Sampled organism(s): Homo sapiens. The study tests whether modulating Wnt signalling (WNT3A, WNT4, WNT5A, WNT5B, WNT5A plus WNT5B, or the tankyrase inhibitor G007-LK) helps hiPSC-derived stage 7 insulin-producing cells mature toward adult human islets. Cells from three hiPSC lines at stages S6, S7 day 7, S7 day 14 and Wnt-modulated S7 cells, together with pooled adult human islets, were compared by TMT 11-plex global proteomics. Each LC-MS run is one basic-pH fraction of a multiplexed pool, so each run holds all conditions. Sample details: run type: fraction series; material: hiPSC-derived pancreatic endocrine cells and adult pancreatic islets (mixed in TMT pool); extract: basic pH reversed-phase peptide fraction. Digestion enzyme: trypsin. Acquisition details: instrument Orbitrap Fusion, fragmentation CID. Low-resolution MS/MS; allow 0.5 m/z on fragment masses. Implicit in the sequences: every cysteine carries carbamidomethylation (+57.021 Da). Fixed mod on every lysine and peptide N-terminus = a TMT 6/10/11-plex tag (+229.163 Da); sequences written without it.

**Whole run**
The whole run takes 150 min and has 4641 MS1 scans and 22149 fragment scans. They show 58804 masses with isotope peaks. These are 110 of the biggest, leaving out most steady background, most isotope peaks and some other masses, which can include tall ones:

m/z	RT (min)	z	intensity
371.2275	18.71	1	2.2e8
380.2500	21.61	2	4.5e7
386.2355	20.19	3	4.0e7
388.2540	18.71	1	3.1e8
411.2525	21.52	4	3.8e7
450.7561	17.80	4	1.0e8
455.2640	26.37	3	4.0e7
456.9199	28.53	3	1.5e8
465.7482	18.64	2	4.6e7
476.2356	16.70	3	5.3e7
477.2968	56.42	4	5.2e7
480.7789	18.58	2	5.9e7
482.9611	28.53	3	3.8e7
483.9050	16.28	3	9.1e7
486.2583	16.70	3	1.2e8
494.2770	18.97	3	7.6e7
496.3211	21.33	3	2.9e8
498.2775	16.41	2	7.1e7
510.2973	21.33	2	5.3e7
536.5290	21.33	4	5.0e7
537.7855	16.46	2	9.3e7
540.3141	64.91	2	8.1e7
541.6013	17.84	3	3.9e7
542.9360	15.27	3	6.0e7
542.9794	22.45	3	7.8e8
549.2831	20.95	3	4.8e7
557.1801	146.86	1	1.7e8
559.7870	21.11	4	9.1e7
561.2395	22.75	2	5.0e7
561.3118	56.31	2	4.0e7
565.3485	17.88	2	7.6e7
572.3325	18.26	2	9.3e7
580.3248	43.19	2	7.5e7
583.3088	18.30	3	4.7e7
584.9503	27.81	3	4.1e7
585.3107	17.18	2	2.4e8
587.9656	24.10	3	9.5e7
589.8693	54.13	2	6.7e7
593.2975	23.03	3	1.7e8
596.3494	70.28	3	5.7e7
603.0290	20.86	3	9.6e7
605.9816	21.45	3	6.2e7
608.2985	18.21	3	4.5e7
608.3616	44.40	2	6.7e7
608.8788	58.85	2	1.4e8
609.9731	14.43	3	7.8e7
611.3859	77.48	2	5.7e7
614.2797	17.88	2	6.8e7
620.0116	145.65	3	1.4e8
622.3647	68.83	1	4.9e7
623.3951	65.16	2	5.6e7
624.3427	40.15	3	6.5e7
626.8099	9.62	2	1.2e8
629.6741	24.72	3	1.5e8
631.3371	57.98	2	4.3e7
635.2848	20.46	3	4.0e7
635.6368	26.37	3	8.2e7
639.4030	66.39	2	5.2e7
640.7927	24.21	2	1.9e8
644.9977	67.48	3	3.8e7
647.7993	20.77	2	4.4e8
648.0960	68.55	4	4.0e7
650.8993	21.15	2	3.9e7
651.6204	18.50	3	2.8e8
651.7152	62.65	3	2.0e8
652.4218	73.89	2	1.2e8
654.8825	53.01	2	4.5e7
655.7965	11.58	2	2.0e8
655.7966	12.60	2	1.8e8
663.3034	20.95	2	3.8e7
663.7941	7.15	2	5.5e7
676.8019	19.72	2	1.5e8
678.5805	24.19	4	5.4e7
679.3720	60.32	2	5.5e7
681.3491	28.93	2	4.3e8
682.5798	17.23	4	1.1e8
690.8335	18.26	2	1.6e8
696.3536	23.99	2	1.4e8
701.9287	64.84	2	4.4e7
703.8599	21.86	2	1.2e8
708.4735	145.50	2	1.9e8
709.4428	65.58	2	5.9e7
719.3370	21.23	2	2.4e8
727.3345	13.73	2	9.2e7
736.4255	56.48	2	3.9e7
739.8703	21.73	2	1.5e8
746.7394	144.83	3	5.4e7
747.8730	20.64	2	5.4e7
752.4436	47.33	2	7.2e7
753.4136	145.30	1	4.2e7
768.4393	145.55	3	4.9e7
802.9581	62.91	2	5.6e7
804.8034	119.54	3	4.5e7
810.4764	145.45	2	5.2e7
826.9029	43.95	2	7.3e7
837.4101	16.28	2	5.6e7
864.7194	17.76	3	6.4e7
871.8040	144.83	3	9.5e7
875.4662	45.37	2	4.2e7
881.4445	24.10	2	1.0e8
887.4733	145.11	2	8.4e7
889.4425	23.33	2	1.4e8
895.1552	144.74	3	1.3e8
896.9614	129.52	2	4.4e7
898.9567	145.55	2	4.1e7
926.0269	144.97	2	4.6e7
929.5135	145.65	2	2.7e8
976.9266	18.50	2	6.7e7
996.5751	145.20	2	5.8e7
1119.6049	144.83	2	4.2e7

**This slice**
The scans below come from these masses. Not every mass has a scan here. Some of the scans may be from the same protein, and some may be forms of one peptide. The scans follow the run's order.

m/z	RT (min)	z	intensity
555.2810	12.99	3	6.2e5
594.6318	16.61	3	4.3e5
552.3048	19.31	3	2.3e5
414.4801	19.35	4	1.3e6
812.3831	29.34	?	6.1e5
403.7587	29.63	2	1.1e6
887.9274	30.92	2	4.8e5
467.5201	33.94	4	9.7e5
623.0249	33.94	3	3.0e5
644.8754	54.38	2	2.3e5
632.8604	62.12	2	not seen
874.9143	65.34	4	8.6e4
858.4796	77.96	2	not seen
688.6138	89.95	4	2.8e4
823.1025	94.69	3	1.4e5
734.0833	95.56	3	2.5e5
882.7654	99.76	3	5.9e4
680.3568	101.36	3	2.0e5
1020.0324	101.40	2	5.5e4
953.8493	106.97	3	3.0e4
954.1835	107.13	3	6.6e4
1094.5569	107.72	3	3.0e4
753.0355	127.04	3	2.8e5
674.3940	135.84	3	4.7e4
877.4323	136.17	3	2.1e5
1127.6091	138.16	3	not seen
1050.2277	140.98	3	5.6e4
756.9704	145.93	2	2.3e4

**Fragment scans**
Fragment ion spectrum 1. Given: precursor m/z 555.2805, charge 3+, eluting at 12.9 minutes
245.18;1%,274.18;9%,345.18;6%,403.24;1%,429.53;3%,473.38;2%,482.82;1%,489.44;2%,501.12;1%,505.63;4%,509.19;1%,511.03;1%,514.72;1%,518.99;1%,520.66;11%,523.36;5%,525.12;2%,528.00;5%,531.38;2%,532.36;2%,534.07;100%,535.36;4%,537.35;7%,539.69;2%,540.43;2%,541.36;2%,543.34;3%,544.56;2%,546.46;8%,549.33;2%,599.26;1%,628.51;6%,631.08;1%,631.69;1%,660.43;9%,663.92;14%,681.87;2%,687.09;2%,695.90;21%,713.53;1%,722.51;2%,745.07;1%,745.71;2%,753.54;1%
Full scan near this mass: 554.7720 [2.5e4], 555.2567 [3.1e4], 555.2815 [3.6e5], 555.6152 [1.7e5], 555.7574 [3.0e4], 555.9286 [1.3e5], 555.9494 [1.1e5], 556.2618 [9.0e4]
Peptide call: DNRIEQM[Oxidation]EEVR
Assignment confidence: confident
Other possibilities: none
Source protein: Nischarin (NISCH, Q9Y2I1)
Interpreted peaks: 274.18 -> y2 | 532.36 -> y4 | 660.43 -> y10++ | 345.18 -> b1 | 429.53 -> b5++ | 695.90 -> b9++

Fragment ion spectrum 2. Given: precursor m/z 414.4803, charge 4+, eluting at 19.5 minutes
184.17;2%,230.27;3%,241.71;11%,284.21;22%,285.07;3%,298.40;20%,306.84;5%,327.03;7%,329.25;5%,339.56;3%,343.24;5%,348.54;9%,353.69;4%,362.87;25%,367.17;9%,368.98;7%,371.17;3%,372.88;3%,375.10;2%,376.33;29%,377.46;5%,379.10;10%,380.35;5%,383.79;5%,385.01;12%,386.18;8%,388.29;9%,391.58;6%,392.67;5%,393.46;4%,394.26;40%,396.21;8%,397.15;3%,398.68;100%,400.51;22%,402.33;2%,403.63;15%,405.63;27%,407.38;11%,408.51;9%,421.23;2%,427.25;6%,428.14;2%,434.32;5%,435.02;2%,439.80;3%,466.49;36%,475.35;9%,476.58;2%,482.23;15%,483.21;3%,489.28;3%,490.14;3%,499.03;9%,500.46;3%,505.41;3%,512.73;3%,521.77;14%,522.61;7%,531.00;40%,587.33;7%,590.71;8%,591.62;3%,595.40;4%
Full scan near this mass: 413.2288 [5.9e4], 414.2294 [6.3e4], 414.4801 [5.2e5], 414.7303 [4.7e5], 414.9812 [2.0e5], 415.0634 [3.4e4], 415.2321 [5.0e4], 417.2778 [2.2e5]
Peptide call: HDLETAM[Oxidation]HVK
Assignment confidence: confident
Other possibilities: none
Source protein: CAP-Gly domain-containing linker protein 2 (CLIP2, Q9UDT6)
Interpreted peaks: 376.33 -> y1 | 475.35 -> y2 | 466.49 -> y6++ | 531.00 -> y7++ | 367.17 -> b1 | 482.23 -> b2 | 241.71 -> b2++ | 298.40 -> b3++ | 362.87 -> b4++ | 590.71 -> b8++ | 394.26 -> b8+++ | 377.46 -> y1 13C | 483.21 -> b2 13C

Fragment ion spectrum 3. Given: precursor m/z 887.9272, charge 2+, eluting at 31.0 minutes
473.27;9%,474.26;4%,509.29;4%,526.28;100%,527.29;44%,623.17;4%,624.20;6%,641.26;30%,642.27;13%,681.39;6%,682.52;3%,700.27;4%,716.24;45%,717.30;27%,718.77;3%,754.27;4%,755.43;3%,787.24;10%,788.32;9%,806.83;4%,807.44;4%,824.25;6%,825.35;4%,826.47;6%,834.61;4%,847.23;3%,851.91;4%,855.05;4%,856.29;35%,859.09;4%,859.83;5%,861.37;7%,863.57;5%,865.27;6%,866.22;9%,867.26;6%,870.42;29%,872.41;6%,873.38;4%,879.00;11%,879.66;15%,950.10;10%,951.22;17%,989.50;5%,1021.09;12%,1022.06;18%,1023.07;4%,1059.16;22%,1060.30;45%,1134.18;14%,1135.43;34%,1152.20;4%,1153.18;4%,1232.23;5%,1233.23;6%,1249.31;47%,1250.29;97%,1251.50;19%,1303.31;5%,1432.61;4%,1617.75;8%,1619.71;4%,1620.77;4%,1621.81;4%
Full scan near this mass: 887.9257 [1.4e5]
Peptide call: unassigned

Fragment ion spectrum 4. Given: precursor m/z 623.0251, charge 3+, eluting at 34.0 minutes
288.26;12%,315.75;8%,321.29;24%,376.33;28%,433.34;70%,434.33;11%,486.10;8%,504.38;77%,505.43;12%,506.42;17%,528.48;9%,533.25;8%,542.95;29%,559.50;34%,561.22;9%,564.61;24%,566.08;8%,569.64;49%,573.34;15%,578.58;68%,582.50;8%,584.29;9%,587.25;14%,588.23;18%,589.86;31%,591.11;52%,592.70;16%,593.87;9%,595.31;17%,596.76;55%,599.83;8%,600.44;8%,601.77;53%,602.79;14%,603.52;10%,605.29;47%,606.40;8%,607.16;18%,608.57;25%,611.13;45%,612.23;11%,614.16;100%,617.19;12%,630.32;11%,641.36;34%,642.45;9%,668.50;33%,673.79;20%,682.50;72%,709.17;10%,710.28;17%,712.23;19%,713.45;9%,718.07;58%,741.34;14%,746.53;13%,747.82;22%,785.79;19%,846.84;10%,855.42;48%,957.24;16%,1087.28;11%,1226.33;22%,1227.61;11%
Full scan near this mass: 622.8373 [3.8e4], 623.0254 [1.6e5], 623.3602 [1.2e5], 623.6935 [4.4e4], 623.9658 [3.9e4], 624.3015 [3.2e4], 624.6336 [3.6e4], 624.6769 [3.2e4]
Peptide call: REDLLNNAAHAGK
Assignment confidence: confident
Other possibilities: none
Source protein: 4-aminobutyrate aminotransferase, mitochondrial (ABAT, P80404)
Interpreted peaks: 376.33 -> y1 | 433.34 -> y2 | 504.38 -> y3 | 641.36 -> y4 | 321.29 -> y4++ | 506.42 -> y8++ | 741.34 -> y12++ | 630.32 -> b3 | 315.75 -> b3++ | 486.10 -> b6++ | 542.95 -> b7++ | 578.58 -> b8++ | 614.16 -> b9++ | 682.50 -> b10++ | 718.07 -> b11++ | 746.53 -> b12++ | 617.19 -> precursor-H2O+++ | 434.33 -> y2 13C | 505.43 -> y3 13C | 642.45 -> y4 13C

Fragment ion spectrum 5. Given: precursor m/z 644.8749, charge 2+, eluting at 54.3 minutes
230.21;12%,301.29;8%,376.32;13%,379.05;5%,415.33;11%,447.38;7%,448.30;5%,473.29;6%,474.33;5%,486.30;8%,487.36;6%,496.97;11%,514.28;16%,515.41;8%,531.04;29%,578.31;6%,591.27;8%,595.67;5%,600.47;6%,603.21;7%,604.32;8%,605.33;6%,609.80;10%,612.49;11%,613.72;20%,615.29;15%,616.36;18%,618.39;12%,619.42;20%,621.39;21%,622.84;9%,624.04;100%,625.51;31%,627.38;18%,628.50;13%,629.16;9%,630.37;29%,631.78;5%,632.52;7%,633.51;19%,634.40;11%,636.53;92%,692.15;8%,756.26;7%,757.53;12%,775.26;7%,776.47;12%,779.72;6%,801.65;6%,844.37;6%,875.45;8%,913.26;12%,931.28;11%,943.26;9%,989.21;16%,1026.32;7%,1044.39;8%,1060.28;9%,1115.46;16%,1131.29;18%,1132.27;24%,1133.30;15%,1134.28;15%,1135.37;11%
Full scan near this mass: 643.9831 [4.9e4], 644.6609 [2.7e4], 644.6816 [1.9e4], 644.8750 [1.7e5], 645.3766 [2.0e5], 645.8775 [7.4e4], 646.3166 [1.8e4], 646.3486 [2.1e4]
Peptide call: ANVELSSLAR
Assignment confidence: likely
Other possibilities: none
Source protein: Acidic leucine-rich nuclear phosphoprotein 32 family member E (ANP32E, Q9BTT0), if the peptide is right
Interpreted peaks: 775.26 -> y7 | 301.29 -> b1 | 415.33 -> b2 | 514.28 -> b3 | 756.26 -> b5 | 625.51 -> b4-H2O | 486.30 -> a3 | 615.29 -> a4

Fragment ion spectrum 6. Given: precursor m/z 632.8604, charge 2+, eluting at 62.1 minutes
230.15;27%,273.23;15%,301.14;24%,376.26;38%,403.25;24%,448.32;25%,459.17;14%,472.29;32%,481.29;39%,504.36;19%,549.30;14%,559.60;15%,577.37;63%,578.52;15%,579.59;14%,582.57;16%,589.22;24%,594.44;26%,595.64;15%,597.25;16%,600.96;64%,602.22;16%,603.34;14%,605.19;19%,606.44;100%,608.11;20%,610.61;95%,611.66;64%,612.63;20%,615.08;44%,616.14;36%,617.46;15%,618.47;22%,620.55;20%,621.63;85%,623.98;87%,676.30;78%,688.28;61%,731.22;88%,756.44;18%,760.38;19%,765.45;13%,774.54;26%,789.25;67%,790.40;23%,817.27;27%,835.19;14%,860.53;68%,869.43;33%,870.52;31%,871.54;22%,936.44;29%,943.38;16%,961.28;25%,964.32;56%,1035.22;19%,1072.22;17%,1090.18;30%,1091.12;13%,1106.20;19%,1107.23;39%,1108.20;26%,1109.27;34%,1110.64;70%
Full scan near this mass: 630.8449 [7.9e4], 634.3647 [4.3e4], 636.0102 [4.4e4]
Peptide call: AFEVIATER
Assignment confidence: confident
Other possibilities: none
Source protein: Protein CBFA2T2 (CBFA2T2, O43439)
Interpreted peaks: 589.22 -> y5 | 688.28 -> y6 | 817.27 -> y7 | 964.32 -> y8 | 301.14 -> b1 | 448.32 -> b2 | 577.37 -> b3 | 676.30 -> b4 | 789.25 -> b5 | 860.53 -> b6 | 961.28 -> b7 | 459.17 -> y4-NH3 | 943.38 -> b7-H2O | 273.23 -> a1 | 549.30 -> a3 | 623.98 -> precursor-H2O++ | 578.52 -> b3 13C | 790.40 -> b5 13C

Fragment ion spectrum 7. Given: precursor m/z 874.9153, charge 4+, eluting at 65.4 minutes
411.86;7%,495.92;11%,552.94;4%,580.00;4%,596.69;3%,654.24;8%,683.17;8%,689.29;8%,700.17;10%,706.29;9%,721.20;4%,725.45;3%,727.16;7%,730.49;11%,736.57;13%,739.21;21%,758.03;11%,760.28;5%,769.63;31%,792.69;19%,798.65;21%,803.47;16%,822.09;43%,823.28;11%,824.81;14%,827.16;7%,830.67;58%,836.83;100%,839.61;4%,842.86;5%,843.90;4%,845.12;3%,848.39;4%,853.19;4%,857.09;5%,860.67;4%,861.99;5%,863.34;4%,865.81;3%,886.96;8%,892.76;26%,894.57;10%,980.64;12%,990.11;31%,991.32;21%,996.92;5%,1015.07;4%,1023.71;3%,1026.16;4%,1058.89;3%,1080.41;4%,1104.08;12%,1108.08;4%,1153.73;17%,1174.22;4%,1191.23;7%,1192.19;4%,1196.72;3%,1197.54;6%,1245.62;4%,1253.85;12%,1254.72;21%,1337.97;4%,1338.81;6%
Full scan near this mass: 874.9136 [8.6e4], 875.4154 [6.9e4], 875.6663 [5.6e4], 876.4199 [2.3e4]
Peptide call: KAYEHALQDCLGDSCVSNPAPTDSCSR
Assignment confidence: confident
Other possibilities: none
Source protein: Nuclear exosome regulator NRDE2 (NRDE2, Q9H7Z3)
Interpreted peaks: 822.09 -> y7 | 990.11 -> y9 | 1191.23 -> y11 | 769.63 -> y14++ | 700.17 -> b8++ | 758.03 -> b9++ | 894.57 -> b11++ | 980.64 -> b13++ | 1023.71 -> b14++ | 1153.73 -> b16++ | 1253.85 -> b18++ | 836.83 -> b18+++ | 1337.97 -> b20++ | 1174.22 -> y11-NH3 | 1104.08 -> b15++ or y10 | 823.28 -> y7 13C | 1192.19 -> y11 13C

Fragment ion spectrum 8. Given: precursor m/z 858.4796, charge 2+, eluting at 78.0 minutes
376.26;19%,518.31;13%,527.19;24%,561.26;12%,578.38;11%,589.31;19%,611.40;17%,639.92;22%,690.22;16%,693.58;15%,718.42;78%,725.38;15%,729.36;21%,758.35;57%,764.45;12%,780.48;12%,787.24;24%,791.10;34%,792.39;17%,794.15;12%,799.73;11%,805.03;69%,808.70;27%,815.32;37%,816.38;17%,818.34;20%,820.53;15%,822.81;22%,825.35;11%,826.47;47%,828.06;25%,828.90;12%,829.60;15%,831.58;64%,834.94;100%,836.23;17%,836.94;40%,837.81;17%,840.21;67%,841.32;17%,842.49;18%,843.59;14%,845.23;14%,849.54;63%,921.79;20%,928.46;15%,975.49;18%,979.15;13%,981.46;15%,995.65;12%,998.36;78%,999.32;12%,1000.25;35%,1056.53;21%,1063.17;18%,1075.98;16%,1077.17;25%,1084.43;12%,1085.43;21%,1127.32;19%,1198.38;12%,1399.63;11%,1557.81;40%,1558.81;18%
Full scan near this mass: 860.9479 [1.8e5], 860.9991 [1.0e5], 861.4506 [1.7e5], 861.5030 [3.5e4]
Peptide call: SSNAEPLQVLSVSR
Assignment confidence: confident
Other possibilities: none
Source protein: Chymotrypsin-like protease CTRL-1 (CTRL, P40313)
Interpreted peaks: 561.26 -> y5 | 998.36 -> y9 | 1399.63 -> y13 | 518.31 -> b3 | 589.31 -> b4 | 718.42 -> b5 | 815.32 -> b6 | 928.46 -> b7 | 1056.53 -> b8 | 981.46 -> y9-NH3 | 376.26 -> a2 | 690.22 -> a5 | 787.24 -> a6 | 849.54 -> precursor-H2O++ | 816.38 -> b6 13C | 999.32 -> y9 13C

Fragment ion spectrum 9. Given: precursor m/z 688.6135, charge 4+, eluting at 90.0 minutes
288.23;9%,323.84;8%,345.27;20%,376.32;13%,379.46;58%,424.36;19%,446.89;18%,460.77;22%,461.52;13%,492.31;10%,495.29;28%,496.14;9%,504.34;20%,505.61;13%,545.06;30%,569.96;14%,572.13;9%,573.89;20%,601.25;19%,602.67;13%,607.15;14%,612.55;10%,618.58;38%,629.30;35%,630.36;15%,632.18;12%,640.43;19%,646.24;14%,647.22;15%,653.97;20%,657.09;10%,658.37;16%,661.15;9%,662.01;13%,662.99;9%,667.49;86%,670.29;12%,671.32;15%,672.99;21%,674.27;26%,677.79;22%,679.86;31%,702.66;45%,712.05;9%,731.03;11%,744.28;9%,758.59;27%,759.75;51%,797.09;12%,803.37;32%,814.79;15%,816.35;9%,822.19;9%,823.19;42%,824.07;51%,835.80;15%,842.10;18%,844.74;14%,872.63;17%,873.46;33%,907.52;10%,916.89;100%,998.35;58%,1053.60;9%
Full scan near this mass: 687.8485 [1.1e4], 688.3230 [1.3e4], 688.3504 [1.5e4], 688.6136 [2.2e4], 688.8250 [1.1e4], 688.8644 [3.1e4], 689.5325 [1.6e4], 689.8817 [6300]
Peptide call: N[Deamidated]FHQYSVEGGKETLTPSELR
Assignment confidence: confident
Other possibilities: none
Source protein: Protein S100-A14 (S100A14, Q9HCY8)
Interpreted peaks: 288.23 -> y2 | 504.34 -> y4 | 873.46 -> y14++ | 916.89 -> y15++ | 998.35 -> y16++ | 803.37 -> y19+++ | 345.27 -> b1 | 492.31 -> b2 | 629.30 -> b3 | 379.46 -> b4++ | 460.77 -> b5++ | 618.58 -> b8++ | 601.25 -> y5 or a3 | 630.36 -> b3 13C

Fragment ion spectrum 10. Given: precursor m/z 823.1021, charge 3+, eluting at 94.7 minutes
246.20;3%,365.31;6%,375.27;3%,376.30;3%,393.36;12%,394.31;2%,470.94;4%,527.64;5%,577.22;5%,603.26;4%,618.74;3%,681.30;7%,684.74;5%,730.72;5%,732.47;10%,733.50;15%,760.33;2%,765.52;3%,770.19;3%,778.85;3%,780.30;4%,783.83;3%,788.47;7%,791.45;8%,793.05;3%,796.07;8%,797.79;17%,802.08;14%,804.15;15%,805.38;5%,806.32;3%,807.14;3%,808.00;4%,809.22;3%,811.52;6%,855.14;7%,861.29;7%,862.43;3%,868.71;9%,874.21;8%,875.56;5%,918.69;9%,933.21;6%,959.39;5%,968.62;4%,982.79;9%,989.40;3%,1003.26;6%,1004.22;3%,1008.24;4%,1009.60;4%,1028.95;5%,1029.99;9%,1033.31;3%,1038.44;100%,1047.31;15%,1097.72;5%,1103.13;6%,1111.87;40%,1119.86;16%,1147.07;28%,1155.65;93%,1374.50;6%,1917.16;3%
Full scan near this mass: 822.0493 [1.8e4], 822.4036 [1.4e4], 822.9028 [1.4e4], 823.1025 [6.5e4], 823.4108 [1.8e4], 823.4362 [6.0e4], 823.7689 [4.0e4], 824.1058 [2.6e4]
Peptide call: YPLEEFVKENQQEEAR
Assignment confidence: confident
Other possibilities: none
Source protein: 4-aminobutyrate aminotransferase, mitochondrial (ABAT, P80404)
Interpreted peaks: 246.20 -> y2 | 375.27 -> y3 | 760.33 -> y6 | 874.21 -> y7 | 1003.26 -> y8 | 804.15 -> y11++ | 868.71 -> y12++ | 933.21 -> y13++ | 989.40 -> y14++ | 1038.44 -> y15++ | 393.36 -> b1 | 603.26 -> b3 | 732.47 -> b4 | 861.29 -> b5 | 797.79 -> b9++ | 918.69 -> b11++ | 982.79 -> b12++ | 1047.31 -> b13++ | 1111.87 -> b14++ | 1147.07 -> b15++ | 1028.95 -> y15-H2O++ | 788.47 -> b9-H2O++ | 365.31 -> a1 | 394.31 -> b1 13C | 862.43 -> b5 13C | 1004.22 -> y8 13C

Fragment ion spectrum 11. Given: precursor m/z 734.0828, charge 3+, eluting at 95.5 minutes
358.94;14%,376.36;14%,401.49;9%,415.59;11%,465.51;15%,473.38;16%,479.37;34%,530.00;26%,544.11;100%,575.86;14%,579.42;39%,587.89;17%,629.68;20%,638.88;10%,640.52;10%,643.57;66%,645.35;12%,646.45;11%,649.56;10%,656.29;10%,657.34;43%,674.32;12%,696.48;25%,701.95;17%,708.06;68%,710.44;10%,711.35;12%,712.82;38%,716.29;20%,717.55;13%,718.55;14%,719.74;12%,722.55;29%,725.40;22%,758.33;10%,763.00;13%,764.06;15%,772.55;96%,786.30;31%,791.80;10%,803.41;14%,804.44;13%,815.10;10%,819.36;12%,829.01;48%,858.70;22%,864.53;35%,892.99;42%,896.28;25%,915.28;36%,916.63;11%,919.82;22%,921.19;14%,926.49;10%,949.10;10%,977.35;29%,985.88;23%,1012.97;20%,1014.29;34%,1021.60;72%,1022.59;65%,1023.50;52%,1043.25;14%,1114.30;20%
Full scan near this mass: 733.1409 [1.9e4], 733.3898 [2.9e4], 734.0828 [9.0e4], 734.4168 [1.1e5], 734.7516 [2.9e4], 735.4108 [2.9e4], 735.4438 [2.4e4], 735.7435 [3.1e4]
Peptide call: EKLQEAQEELAGLQR
Assignment confidence: confident
Other possibilities: none
Source protein: CAP-Gly domain-containing linker protein 2 (CLIP2, Q9UDT6)
Interpreted peaks: 544.11 -> y5 | 657.34 -> y6 | 786.30 -> y7 | 915.28 -> y8 | 1043.25 -> y9 | 1114.30 -> y10 | 716.29 -> b2 | 479.37 -> b4++ | 579.42 -> b6++ | 643.57 -> b7++ | 708.06 -> b8++ | 772.55 -> b9++ | 829.01 -> b10++ | 864.53 -> b11++ | 892.99 -> b12++ | 358.94 -> b1 or b2++

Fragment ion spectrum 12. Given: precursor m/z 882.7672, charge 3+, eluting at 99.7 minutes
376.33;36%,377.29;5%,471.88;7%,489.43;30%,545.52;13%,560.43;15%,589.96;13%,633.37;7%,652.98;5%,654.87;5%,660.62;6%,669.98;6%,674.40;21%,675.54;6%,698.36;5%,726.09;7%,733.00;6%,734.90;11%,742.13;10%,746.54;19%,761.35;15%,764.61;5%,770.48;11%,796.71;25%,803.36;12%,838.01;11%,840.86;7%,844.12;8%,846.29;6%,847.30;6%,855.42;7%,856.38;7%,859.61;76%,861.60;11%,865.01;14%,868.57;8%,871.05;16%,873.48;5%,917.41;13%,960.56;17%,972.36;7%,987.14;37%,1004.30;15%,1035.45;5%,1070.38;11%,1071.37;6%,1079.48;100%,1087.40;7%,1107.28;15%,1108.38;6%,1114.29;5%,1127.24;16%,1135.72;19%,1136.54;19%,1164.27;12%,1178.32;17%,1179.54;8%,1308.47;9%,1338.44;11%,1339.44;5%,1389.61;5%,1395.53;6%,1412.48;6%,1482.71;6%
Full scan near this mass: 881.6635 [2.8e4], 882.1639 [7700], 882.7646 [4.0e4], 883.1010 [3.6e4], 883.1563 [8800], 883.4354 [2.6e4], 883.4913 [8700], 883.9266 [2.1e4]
Peptide call: GMSQLITM[Oxidation]ACGSCSNENALK
Assignment confidence: confident
Other possibilities: none
Source protein: 4-aminobutyrate aminotransferase, mitochondrial (ABAT, P80404)
Interpreted peaks: 376.33 -> y1 | 489.43 -> y2 | 560.43 -> y3 | 674.40 -> y4 | 803.36 -> y5 | 917.41 -> y6 | 1004.30 -> y7 | 1164.27 -> y8 | 1308.47 -> y10 | 654.87 -> y10++ | 734.90 -> y11++ | 770.48 -> y12++ | 844.12 -> y13++ | 633.37 -> b4 | 746.54 -> b5 | 859.61 -> b6 | 960.56 -> b7 | 1107.28 -> b8 | 1178.32 -> b9 | 589.96 -> b9++ | 1338.44 -> b10 | 669.98 -> b10++ | 1395.53 -> b11 | 698.36 -> b11++ | 1482.71 -> b12 | 742.13 -> b12++ | 987.14 -> b16++ | 1079.48 -> b18++ | 761.35 -> y12-H2O++ | 733.00 -> b12-H2O++ | 1070.38 -> b18-H2O++ | 377.29 -> y1 13C | 675.54 -> y4 13C | 1108.38 -> b8 13C | 1339.44 -> b10 13C

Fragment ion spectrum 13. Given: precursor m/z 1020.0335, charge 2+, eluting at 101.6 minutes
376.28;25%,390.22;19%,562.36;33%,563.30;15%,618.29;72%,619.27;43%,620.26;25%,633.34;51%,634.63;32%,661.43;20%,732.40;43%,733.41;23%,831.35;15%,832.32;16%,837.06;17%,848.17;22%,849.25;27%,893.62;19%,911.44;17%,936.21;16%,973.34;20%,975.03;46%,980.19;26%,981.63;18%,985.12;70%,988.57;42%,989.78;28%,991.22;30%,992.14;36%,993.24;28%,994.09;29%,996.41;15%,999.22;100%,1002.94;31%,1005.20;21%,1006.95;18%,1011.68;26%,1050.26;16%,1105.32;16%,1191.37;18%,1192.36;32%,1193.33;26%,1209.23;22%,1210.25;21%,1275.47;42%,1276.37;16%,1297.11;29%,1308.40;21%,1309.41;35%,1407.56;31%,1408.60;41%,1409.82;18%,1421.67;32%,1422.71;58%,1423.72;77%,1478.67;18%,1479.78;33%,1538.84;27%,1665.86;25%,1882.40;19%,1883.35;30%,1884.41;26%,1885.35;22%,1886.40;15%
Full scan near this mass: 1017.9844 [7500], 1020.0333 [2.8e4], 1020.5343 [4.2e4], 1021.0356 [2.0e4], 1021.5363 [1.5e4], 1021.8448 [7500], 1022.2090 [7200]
Peptide call: CIDTESLCVVAGEK
Assignment confidence: confident
Other possibilities: none
Source protein: Exosome complex component RRP45 (EXOSC9, Q06265)
Interpreted peaks: 376.28 -> y1 | 562.36 -> y3 | 633.34 -> y4 | 732.40 -> y5 | 1421.67 -> y11 | 390.22 -> b1 | 618.29 -> b3 | 831.35 -> y6 or b5-NH3 | 563.30 -> y3 13C | 733.41 -> y5 13C

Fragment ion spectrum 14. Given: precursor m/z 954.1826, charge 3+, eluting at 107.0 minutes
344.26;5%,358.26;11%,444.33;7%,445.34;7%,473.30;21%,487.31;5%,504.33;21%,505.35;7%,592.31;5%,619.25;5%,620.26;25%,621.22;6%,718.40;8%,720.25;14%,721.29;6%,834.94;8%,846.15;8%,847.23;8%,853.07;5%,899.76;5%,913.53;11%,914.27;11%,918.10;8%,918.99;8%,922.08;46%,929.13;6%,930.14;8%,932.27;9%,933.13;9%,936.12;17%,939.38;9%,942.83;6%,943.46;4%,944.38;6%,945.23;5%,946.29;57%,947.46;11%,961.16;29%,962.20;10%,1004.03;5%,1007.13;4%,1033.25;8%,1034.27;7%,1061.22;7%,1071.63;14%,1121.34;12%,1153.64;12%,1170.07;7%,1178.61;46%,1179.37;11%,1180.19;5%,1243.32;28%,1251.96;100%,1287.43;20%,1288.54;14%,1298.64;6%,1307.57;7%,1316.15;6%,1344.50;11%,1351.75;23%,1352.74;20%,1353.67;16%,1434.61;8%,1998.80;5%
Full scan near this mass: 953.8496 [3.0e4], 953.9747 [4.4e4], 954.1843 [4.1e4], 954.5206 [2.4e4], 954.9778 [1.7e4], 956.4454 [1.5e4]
Peptide call: QPVGNQEMENLKWEVDQK isolated at M+1
Assignment confidence: confident
Other possibilities: none
Source protein: Golgin subfamily A member 3 (GOLGA3, Q08378)
Interpreted peaks: 504.33 -> y2 | 619.25 -> y3 | 718.40 -> y4 | 847.23 -> y5 | 939.38 -> y11++ | 1004.03 -> y12++ | 1153.64 -> y15++ | 1251.96 -> y17++ | 834.94 -> y17+++ | 358.26 -> b1 | 914.27 -> b12++ | 1007.13 -> b13++ | 1071.63 -> b14++ | 1121.34 -> b15++ | 1178.61 -> b16++ | 487.31 -> y2-NH3 | 505.35 -> y2 13C

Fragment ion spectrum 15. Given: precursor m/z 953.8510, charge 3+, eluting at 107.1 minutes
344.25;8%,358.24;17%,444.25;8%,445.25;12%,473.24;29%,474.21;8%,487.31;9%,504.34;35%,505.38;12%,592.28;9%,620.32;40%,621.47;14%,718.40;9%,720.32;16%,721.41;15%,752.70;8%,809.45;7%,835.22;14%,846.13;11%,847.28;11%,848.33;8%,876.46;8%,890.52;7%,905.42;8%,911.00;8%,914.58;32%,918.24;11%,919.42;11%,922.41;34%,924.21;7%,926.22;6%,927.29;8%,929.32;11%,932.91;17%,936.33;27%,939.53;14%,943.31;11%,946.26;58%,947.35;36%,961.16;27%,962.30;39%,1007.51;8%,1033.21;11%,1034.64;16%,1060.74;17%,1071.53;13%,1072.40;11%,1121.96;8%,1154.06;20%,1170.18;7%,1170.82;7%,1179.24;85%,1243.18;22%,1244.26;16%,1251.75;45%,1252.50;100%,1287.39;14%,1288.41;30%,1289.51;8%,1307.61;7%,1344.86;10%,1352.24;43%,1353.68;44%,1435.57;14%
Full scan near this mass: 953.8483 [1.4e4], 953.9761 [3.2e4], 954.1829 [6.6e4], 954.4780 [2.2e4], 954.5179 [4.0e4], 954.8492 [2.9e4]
Peptide call: QPVGNQEMENLKWEVDQK
Assignment confidence: confident
Other possibilities: none
Source protein: Golgin subfamily A member 3 (GOLGA3, Q08378)
Interpreted peaks: 504.34 -> y2 | 718.40 -> y4 | 847.28 -> y5 | 752.70 -> y8++ | 809.45 -> y9++ | 939.53 -> y11++ | 1154.06 -> y15++ | 1251.75 -> y17++ | 358.24 -> b1 | 1007.51 -> b13++ | 1071.53 -> b14++ | 487.31 -> y2-NH3 | 505.38 -> y2 13C

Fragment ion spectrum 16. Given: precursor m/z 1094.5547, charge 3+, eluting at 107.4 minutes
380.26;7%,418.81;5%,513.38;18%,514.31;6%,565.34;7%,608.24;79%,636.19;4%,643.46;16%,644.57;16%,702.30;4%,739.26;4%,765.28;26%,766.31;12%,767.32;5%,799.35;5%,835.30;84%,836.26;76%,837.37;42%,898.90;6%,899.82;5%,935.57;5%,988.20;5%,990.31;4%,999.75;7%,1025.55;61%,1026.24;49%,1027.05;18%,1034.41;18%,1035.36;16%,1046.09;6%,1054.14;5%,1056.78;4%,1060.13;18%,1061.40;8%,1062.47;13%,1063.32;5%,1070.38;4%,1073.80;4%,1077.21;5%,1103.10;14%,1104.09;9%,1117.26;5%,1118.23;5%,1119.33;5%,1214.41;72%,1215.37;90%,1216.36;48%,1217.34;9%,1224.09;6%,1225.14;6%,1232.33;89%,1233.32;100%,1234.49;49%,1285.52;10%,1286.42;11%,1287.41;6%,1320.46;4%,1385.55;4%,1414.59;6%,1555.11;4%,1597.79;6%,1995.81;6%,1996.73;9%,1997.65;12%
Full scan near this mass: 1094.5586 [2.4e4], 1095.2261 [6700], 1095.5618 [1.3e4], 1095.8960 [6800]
Peptide call: SVVESDQEEPPGLEAAEAPGPQPPQPLQR
Assignment confidence: probable
Other possibilities: none
Source protein: Serine/threonine-protein kinase WNK2 (WNK2, Q9Y3S1)
Interpreted peaks: 513.38 -> y4 | 835.30 -> y7 | 1060.13 -> y9 | 1117.26 -> y10 | 1214.41 -> y11 | 1285.52 -> y12 | 643.46 -> y12++ | 1414.59 -> y13 | 1025.55 -> y20++ | 1232.33 -> b9 | 898.90 -> b15++ | 1996.73 -> b17 | 1034.41 -> b18++ | 1224.09 -> b22++ | 1073.80 -> b19-H2O++ | 1215.37 -> b9-NH3 or b22-H2O++ | 514.31 -> y4 13C | 1997.65 -> b17 13C

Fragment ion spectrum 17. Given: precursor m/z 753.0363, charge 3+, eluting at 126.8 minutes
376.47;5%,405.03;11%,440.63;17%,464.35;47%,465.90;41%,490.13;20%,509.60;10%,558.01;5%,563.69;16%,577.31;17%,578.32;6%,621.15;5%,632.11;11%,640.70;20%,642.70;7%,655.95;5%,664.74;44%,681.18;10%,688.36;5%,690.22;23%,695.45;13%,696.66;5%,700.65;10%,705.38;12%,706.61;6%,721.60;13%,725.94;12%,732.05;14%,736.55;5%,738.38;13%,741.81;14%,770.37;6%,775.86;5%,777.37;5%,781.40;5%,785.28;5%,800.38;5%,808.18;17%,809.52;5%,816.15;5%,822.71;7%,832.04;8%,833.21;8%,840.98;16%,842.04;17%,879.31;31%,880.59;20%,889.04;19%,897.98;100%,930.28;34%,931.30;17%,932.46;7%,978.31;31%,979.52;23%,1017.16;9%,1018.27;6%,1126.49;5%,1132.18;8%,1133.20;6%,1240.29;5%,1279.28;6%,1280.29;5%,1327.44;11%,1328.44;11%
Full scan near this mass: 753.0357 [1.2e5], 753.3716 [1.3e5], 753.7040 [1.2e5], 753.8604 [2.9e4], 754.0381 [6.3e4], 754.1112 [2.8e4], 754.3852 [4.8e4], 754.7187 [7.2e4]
Peptide call: FFGNLAVM[Oxidation]DSPQQICER
Assignment confidence: confident
Other possibilities: none
Source protein: 26S proteasome non-ATPase regulatory subunit 5 (PSMD5, Q16401)
Interpreted peaks: 464.35 -> y3 | 577.31 -> y4 | 705.38 -> y5 | 833.21 -> y6 | 930.28 -> y7 | 465.90 -> y7++ | 1017.16 -> y8 | 509.60 -> y8++ | 1132.18 -> y9 | 1279.28 -> y10 | 640.70 -> y10++ | 690.22 -> y11++ | 695.45 -> b4 | 808.18 -> b5 | 879.31 -> b6 | 978.31 -> b7 | 563.69 -> b8++ | 1240.29 -> b9 | 1327.44 -> b10 | 664.74 -> b10++ | 840.98 -> b13++ | 816.15 -> y6-NH3 | 578.32 -> y4 13C | 931.30 -> y7 13C | 1018.27 -> y8 13C | 1133.20 -> y9 13C | 1280.29 -> y10 13C

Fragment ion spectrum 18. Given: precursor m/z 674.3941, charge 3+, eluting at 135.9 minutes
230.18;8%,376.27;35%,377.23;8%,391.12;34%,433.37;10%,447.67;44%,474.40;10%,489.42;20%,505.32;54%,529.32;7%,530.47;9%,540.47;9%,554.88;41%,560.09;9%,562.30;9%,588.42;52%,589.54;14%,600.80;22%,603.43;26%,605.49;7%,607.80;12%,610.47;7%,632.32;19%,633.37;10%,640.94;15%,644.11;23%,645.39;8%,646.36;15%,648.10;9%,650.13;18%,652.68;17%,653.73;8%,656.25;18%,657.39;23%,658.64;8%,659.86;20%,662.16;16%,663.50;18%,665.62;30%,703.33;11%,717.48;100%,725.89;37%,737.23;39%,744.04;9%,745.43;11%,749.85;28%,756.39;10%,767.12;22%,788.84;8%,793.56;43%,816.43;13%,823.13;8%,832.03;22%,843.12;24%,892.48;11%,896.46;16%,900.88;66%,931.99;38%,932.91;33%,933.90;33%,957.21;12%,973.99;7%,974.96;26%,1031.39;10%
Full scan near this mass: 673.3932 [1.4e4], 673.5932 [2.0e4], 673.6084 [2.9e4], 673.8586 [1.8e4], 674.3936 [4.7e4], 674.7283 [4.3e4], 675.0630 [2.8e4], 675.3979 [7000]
Peptide call: ETLAFREELDVLK
Assignment confidence: confident
Other possibilities: none
Source protein: Trafficking protein particle complex subunit 6A (TRAPPC6A, O75865)
Interpreted peaks: 376.27 -> y1 | 489.42 -> y2 | 588.42 -> y3 | 703.33 -> y4 | 816.43 -> y5 | 832.03 -> y12++ | 474.40 -> b6++ | 603.43 -> b8++ | 659.86 -> b9++ | 717.48 -> b10++ | 767.12 -> b11++ | 823.13 -> y12-H2O++ | 377.23 -> y1 13C | 589.54 -> y3 13C

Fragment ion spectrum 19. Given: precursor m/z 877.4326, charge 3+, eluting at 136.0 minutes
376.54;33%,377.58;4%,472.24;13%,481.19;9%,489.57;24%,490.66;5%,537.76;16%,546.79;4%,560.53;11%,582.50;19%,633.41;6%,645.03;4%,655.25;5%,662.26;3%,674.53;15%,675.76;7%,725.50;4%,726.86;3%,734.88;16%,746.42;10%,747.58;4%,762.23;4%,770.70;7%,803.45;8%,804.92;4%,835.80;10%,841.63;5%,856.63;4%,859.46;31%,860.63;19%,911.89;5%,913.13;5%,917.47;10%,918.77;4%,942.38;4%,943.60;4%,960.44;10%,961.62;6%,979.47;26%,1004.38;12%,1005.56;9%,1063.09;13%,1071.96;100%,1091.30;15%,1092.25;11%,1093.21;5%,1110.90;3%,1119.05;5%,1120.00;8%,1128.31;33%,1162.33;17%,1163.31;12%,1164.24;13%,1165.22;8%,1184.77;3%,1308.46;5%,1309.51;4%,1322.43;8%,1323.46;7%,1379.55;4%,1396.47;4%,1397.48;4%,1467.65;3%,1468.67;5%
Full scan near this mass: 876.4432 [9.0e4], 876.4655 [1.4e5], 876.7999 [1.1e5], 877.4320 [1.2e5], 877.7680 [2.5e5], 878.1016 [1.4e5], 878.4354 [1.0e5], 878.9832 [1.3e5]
Relative to scan 12, this peptide measures about 16.00 Da lighter. Shared peaks include that scan's y1, y3, y4, y5, y6, y7, y10 and y11++. Shifted by that mass, divided by the ion's charge: scan 12's b8 to 1091.30, b9 to 1162.33, b10 to 1322.43, b11 to 1379.55, b18++ to 1071.96.
Peptide call: GMSQLITMACGSCSNENALK
Assignment confidence: confident
Other possibilities: none
Source protein: 4-aminobutyrate aminotransferase, mitochondrial (ABAT, P80404)
Interpreted peaks: 376.54 -> y1 | 560.53 -> y3 | 674.53 -> y4 | 803.45 -> y5 | 917.47 -> y6 | 1004.38 -> y7 | 1308.46 -> y10 | 1468.67 -> y11 | 734.88 -> y11++ | 835.80 -> y13++ | 633.41 -> b4 | 746.42 -> b5 | 859.46 -> b6 | 960.44 -> b7 | 1091.30 -> b8 | 1162.33 -> b9 | 1322.43 -> b10 | 1379.55 -> b11 | 1071.96 -> b18++ | 1128.31 -> b19++ | 472.24 -> y2-NH3 | 804.92 -> b13-H2O++ | 1119.05 -> b19-H2O++ | 377.58 -> y1 13C | 747.58 -> b5 13C | 860.63 -> b6 13C | 961.62 -> b7 13C | 1005.56 -> y7 13C | 1092.25 -> b8 13C | 1163.31 -> b9 13C | 1309.51 -> y10 13C | 1323.46 -> b10 13C

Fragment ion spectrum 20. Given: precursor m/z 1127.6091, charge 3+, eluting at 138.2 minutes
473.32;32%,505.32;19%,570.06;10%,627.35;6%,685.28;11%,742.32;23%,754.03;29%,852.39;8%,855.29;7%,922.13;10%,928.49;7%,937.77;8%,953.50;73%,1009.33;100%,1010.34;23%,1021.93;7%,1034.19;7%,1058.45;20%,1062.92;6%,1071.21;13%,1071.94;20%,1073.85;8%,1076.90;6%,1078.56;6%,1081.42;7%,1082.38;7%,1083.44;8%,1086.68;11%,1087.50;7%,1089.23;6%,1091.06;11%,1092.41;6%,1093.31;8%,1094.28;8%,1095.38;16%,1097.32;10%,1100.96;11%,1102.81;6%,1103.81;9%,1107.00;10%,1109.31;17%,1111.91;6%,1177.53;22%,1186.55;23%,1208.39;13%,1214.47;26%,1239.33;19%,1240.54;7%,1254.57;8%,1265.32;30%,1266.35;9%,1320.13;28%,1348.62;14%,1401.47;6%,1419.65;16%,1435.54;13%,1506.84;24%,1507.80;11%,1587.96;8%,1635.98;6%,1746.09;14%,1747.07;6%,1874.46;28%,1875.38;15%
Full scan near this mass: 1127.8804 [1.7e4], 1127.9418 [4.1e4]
Peptide call: AGVLGGPATPASGPGPASAEPAVTEPGLGPDPK
Assignment confidence: confident
Other possibilities: none
Source protein: DNA methyltransferase 1-associated protein 1 (DMAP1, Q9NPF5)
Interpreted peaks: 473.32 -> y2 | 685.28 -> y4 | 742.32 -> y5 | 855.29 -> y6 | 1009.33 -> y8 | 505.32 -> y8++ | 1506.84 -> y13 | 754.03 -> y13++ | 1635.98 -> y14 | 1058.45 -> y20++ | 1214.47 -> y24++ | 1265.32 -> y25++ | 627.35 -> b5 | 852.39 -> b8 | 953.50 -> b9 | 1208.39 -> b12 | 1419.65 -> b15 | 1587.96 -> b17 | 1746.09 -> b19 | 937.77 -> b20++ | 1021.93 -> b22++ | 1071.94 -> b23++ | 1186.55 -> b25++ | 1320.13 -> b28++ | 1348.62 -> b29++ | 1177.53 -> b25-H2O++ | 1254.57 -> b27-H2O++ | 1010.34 -> y8 13C | 1507.80 -> y13 13C | 1747.07 -> b19 13C

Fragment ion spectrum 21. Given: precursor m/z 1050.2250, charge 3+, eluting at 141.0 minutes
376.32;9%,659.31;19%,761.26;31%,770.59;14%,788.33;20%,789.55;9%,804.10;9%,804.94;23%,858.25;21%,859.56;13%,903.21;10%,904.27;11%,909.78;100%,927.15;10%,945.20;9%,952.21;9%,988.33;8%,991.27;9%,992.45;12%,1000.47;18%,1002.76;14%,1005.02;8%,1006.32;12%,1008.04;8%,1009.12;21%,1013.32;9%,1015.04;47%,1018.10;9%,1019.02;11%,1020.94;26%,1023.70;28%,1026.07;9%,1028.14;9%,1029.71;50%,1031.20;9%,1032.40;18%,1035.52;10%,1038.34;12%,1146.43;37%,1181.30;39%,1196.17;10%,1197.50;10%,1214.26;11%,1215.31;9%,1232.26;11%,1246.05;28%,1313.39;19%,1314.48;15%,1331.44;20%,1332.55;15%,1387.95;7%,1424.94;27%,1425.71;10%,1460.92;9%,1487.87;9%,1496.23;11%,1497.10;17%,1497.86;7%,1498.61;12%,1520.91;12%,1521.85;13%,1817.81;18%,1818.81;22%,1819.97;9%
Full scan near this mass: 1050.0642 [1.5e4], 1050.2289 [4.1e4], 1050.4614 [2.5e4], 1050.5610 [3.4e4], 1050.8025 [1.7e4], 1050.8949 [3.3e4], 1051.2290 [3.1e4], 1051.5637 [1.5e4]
Peptide call: APSEEDSLSSVPISPYKDEPWK
Assignment confidence: confident
Other possibilities: none
Source protein: Small ribosomal subunit protein mS40 (MRPS18B, Q9Y676)
Interpreted peaks: 659.31 -> y3 | 788.33 -> y4 | 903.21 -> y5 | 761.26 -> y8++ | 1817.81 -> y11 | 909.78 -> y11++ | 1002.76 -> y13++ | 1146.43 -> y16++ | 1424.94 -> y21++ | 858.25 -> b6 | 1331.44 -> b11 | 1181.30 -> b18++ | 1246.05 -> b19++ | 945.20 -> b7 or b16++ | 1818.81 -> y11 13C

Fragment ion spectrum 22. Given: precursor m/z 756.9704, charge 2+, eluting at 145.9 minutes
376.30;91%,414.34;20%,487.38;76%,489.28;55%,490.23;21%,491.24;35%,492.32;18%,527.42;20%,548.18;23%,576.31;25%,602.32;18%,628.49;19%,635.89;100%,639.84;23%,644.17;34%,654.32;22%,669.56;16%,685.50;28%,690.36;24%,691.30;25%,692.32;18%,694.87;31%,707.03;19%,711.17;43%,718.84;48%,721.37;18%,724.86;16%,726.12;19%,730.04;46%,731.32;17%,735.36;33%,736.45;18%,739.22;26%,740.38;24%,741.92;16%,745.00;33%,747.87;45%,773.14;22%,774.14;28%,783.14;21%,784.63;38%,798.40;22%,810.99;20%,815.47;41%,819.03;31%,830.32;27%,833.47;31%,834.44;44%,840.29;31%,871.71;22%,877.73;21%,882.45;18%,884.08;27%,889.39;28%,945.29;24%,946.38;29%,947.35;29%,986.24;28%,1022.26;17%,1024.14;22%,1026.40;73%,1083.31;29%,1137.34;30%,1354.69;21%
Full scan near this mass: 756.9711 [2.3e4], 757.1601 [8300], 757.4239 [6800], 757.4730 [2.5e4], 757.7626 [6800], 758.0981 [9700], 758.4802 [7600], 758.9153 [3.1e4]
Peptide call: ALLTGLLDLQAR
Assignment confidence: probable
Other possibilities: none
Source protein: 4-aminobutyrate aminotransferase, mitochondrial (ABAT, P80404)
Interpreted peaks: 487.38 -> y4 | 602.32 -> y5 | 414.34 -> b2 | 527.42 -> b3 | 628.49 -> b4 | 685.50 -> b5 | 798.40 -> b6 | 747.87 -> precursor-H2O++

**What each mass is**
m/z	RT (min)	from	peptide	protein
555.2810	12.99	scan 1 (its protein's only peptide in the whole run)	DNRIEQM[Oxidation]EEVR	NISCH (rests on one peptide)
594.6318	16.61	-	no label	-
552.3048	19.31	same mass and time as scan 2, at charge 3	HDLETAM[Oxidation]HVK	CLIP2
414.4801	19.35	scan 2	HDLETAM[Oxidation]HVK	CLIP2
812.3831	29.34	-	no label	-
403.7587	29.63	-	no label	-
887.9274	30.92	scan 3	no label	-
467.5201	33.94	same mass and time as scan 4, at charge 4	REDLLNNAAHAGK	ABAT
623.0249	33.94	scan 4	REDLLNNAAHAGK	ABAT
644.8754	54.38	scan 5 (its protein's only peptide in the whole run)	ANVELSSLAR (uncertain)	ANP32E, if the peptide is right (rests on one peptide)
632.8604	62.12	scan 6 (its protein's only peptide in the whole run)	AFEVIATER	CBFA2T2 (rests on one peptide)
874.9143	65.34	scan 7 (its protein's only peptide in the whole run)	KAYEHALQDCLGDSCVSNPAPTDSCSR	NRDE2 (rests on one peptide)
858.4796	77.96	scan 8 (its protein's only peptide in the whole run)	SSNAEPLQVLSVSR	CTRL (rests on one peptide)
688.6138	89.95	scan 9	N[Deamidated]FHQYSVEGGKETLTPSELR	S100A14
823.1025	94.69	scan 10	YPLEEFVKENQQEEAR	ABAT
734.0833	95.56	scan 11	EKLQEAQEELAGLQR	CLIP2
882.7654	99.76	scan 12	GMSQLITM[Oxidation]ACGSCSNENALK	ABAT
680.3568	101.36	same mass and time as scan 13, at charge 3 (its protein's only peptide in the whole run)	CIDTESLCVVAGEK	EXOSC9 (rests on one peptide)
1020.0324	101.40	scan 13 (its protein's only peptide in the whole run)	CIDTESLCVVAGEK	EXOSC9 (rests on one peptide)
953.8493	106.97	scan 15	QPVGNQEMENLKWEVDQK	GOLGA3
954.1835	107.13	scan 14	QPVGNQEMENLKWEVDQK isolated at M+1	GOLGA3
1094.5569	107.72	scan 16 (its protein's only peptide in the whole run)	SVVESDQEEPPGLEAAEAPGPQPPQPLQR	WNK2 (rests on one peptide)
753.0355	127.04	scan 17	FFGNLAVM[Oxidation]DSPQQICER	PSMD5
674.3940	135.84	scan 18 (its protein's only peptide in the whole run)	ETLAFREELDVLK	TRAPPC6A (rests on one peptide)
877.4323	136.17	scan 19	GMSQLITMACGSCSNENALK	ABAT
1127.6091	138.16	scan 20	AGVLGGPATPASGPGPASAEPAVTEPGLGPDPK	DMAP1
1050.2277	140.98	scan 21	APSEEDSLSSVPISPYKDEPWK	MRPS18B
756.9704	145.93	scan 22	ALLTGLLDLQAR	ABAT

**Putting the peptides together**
- Scans 2 and 11: 2 peptides of CAP-Gly domain-containing linker protein 2 (CLIP2, Q9UDT6). These scans cover residues 671-680 and 687-701 of its 1046 residues.
- Scans 4, 10, 12, 19 and 22: 4 peptides of 4-aminobutyrate aminotransferase, mitochondrial (ABAT, P80404). These scans cover residues 154-173, 253-268 and 401-425 of its 500 residues.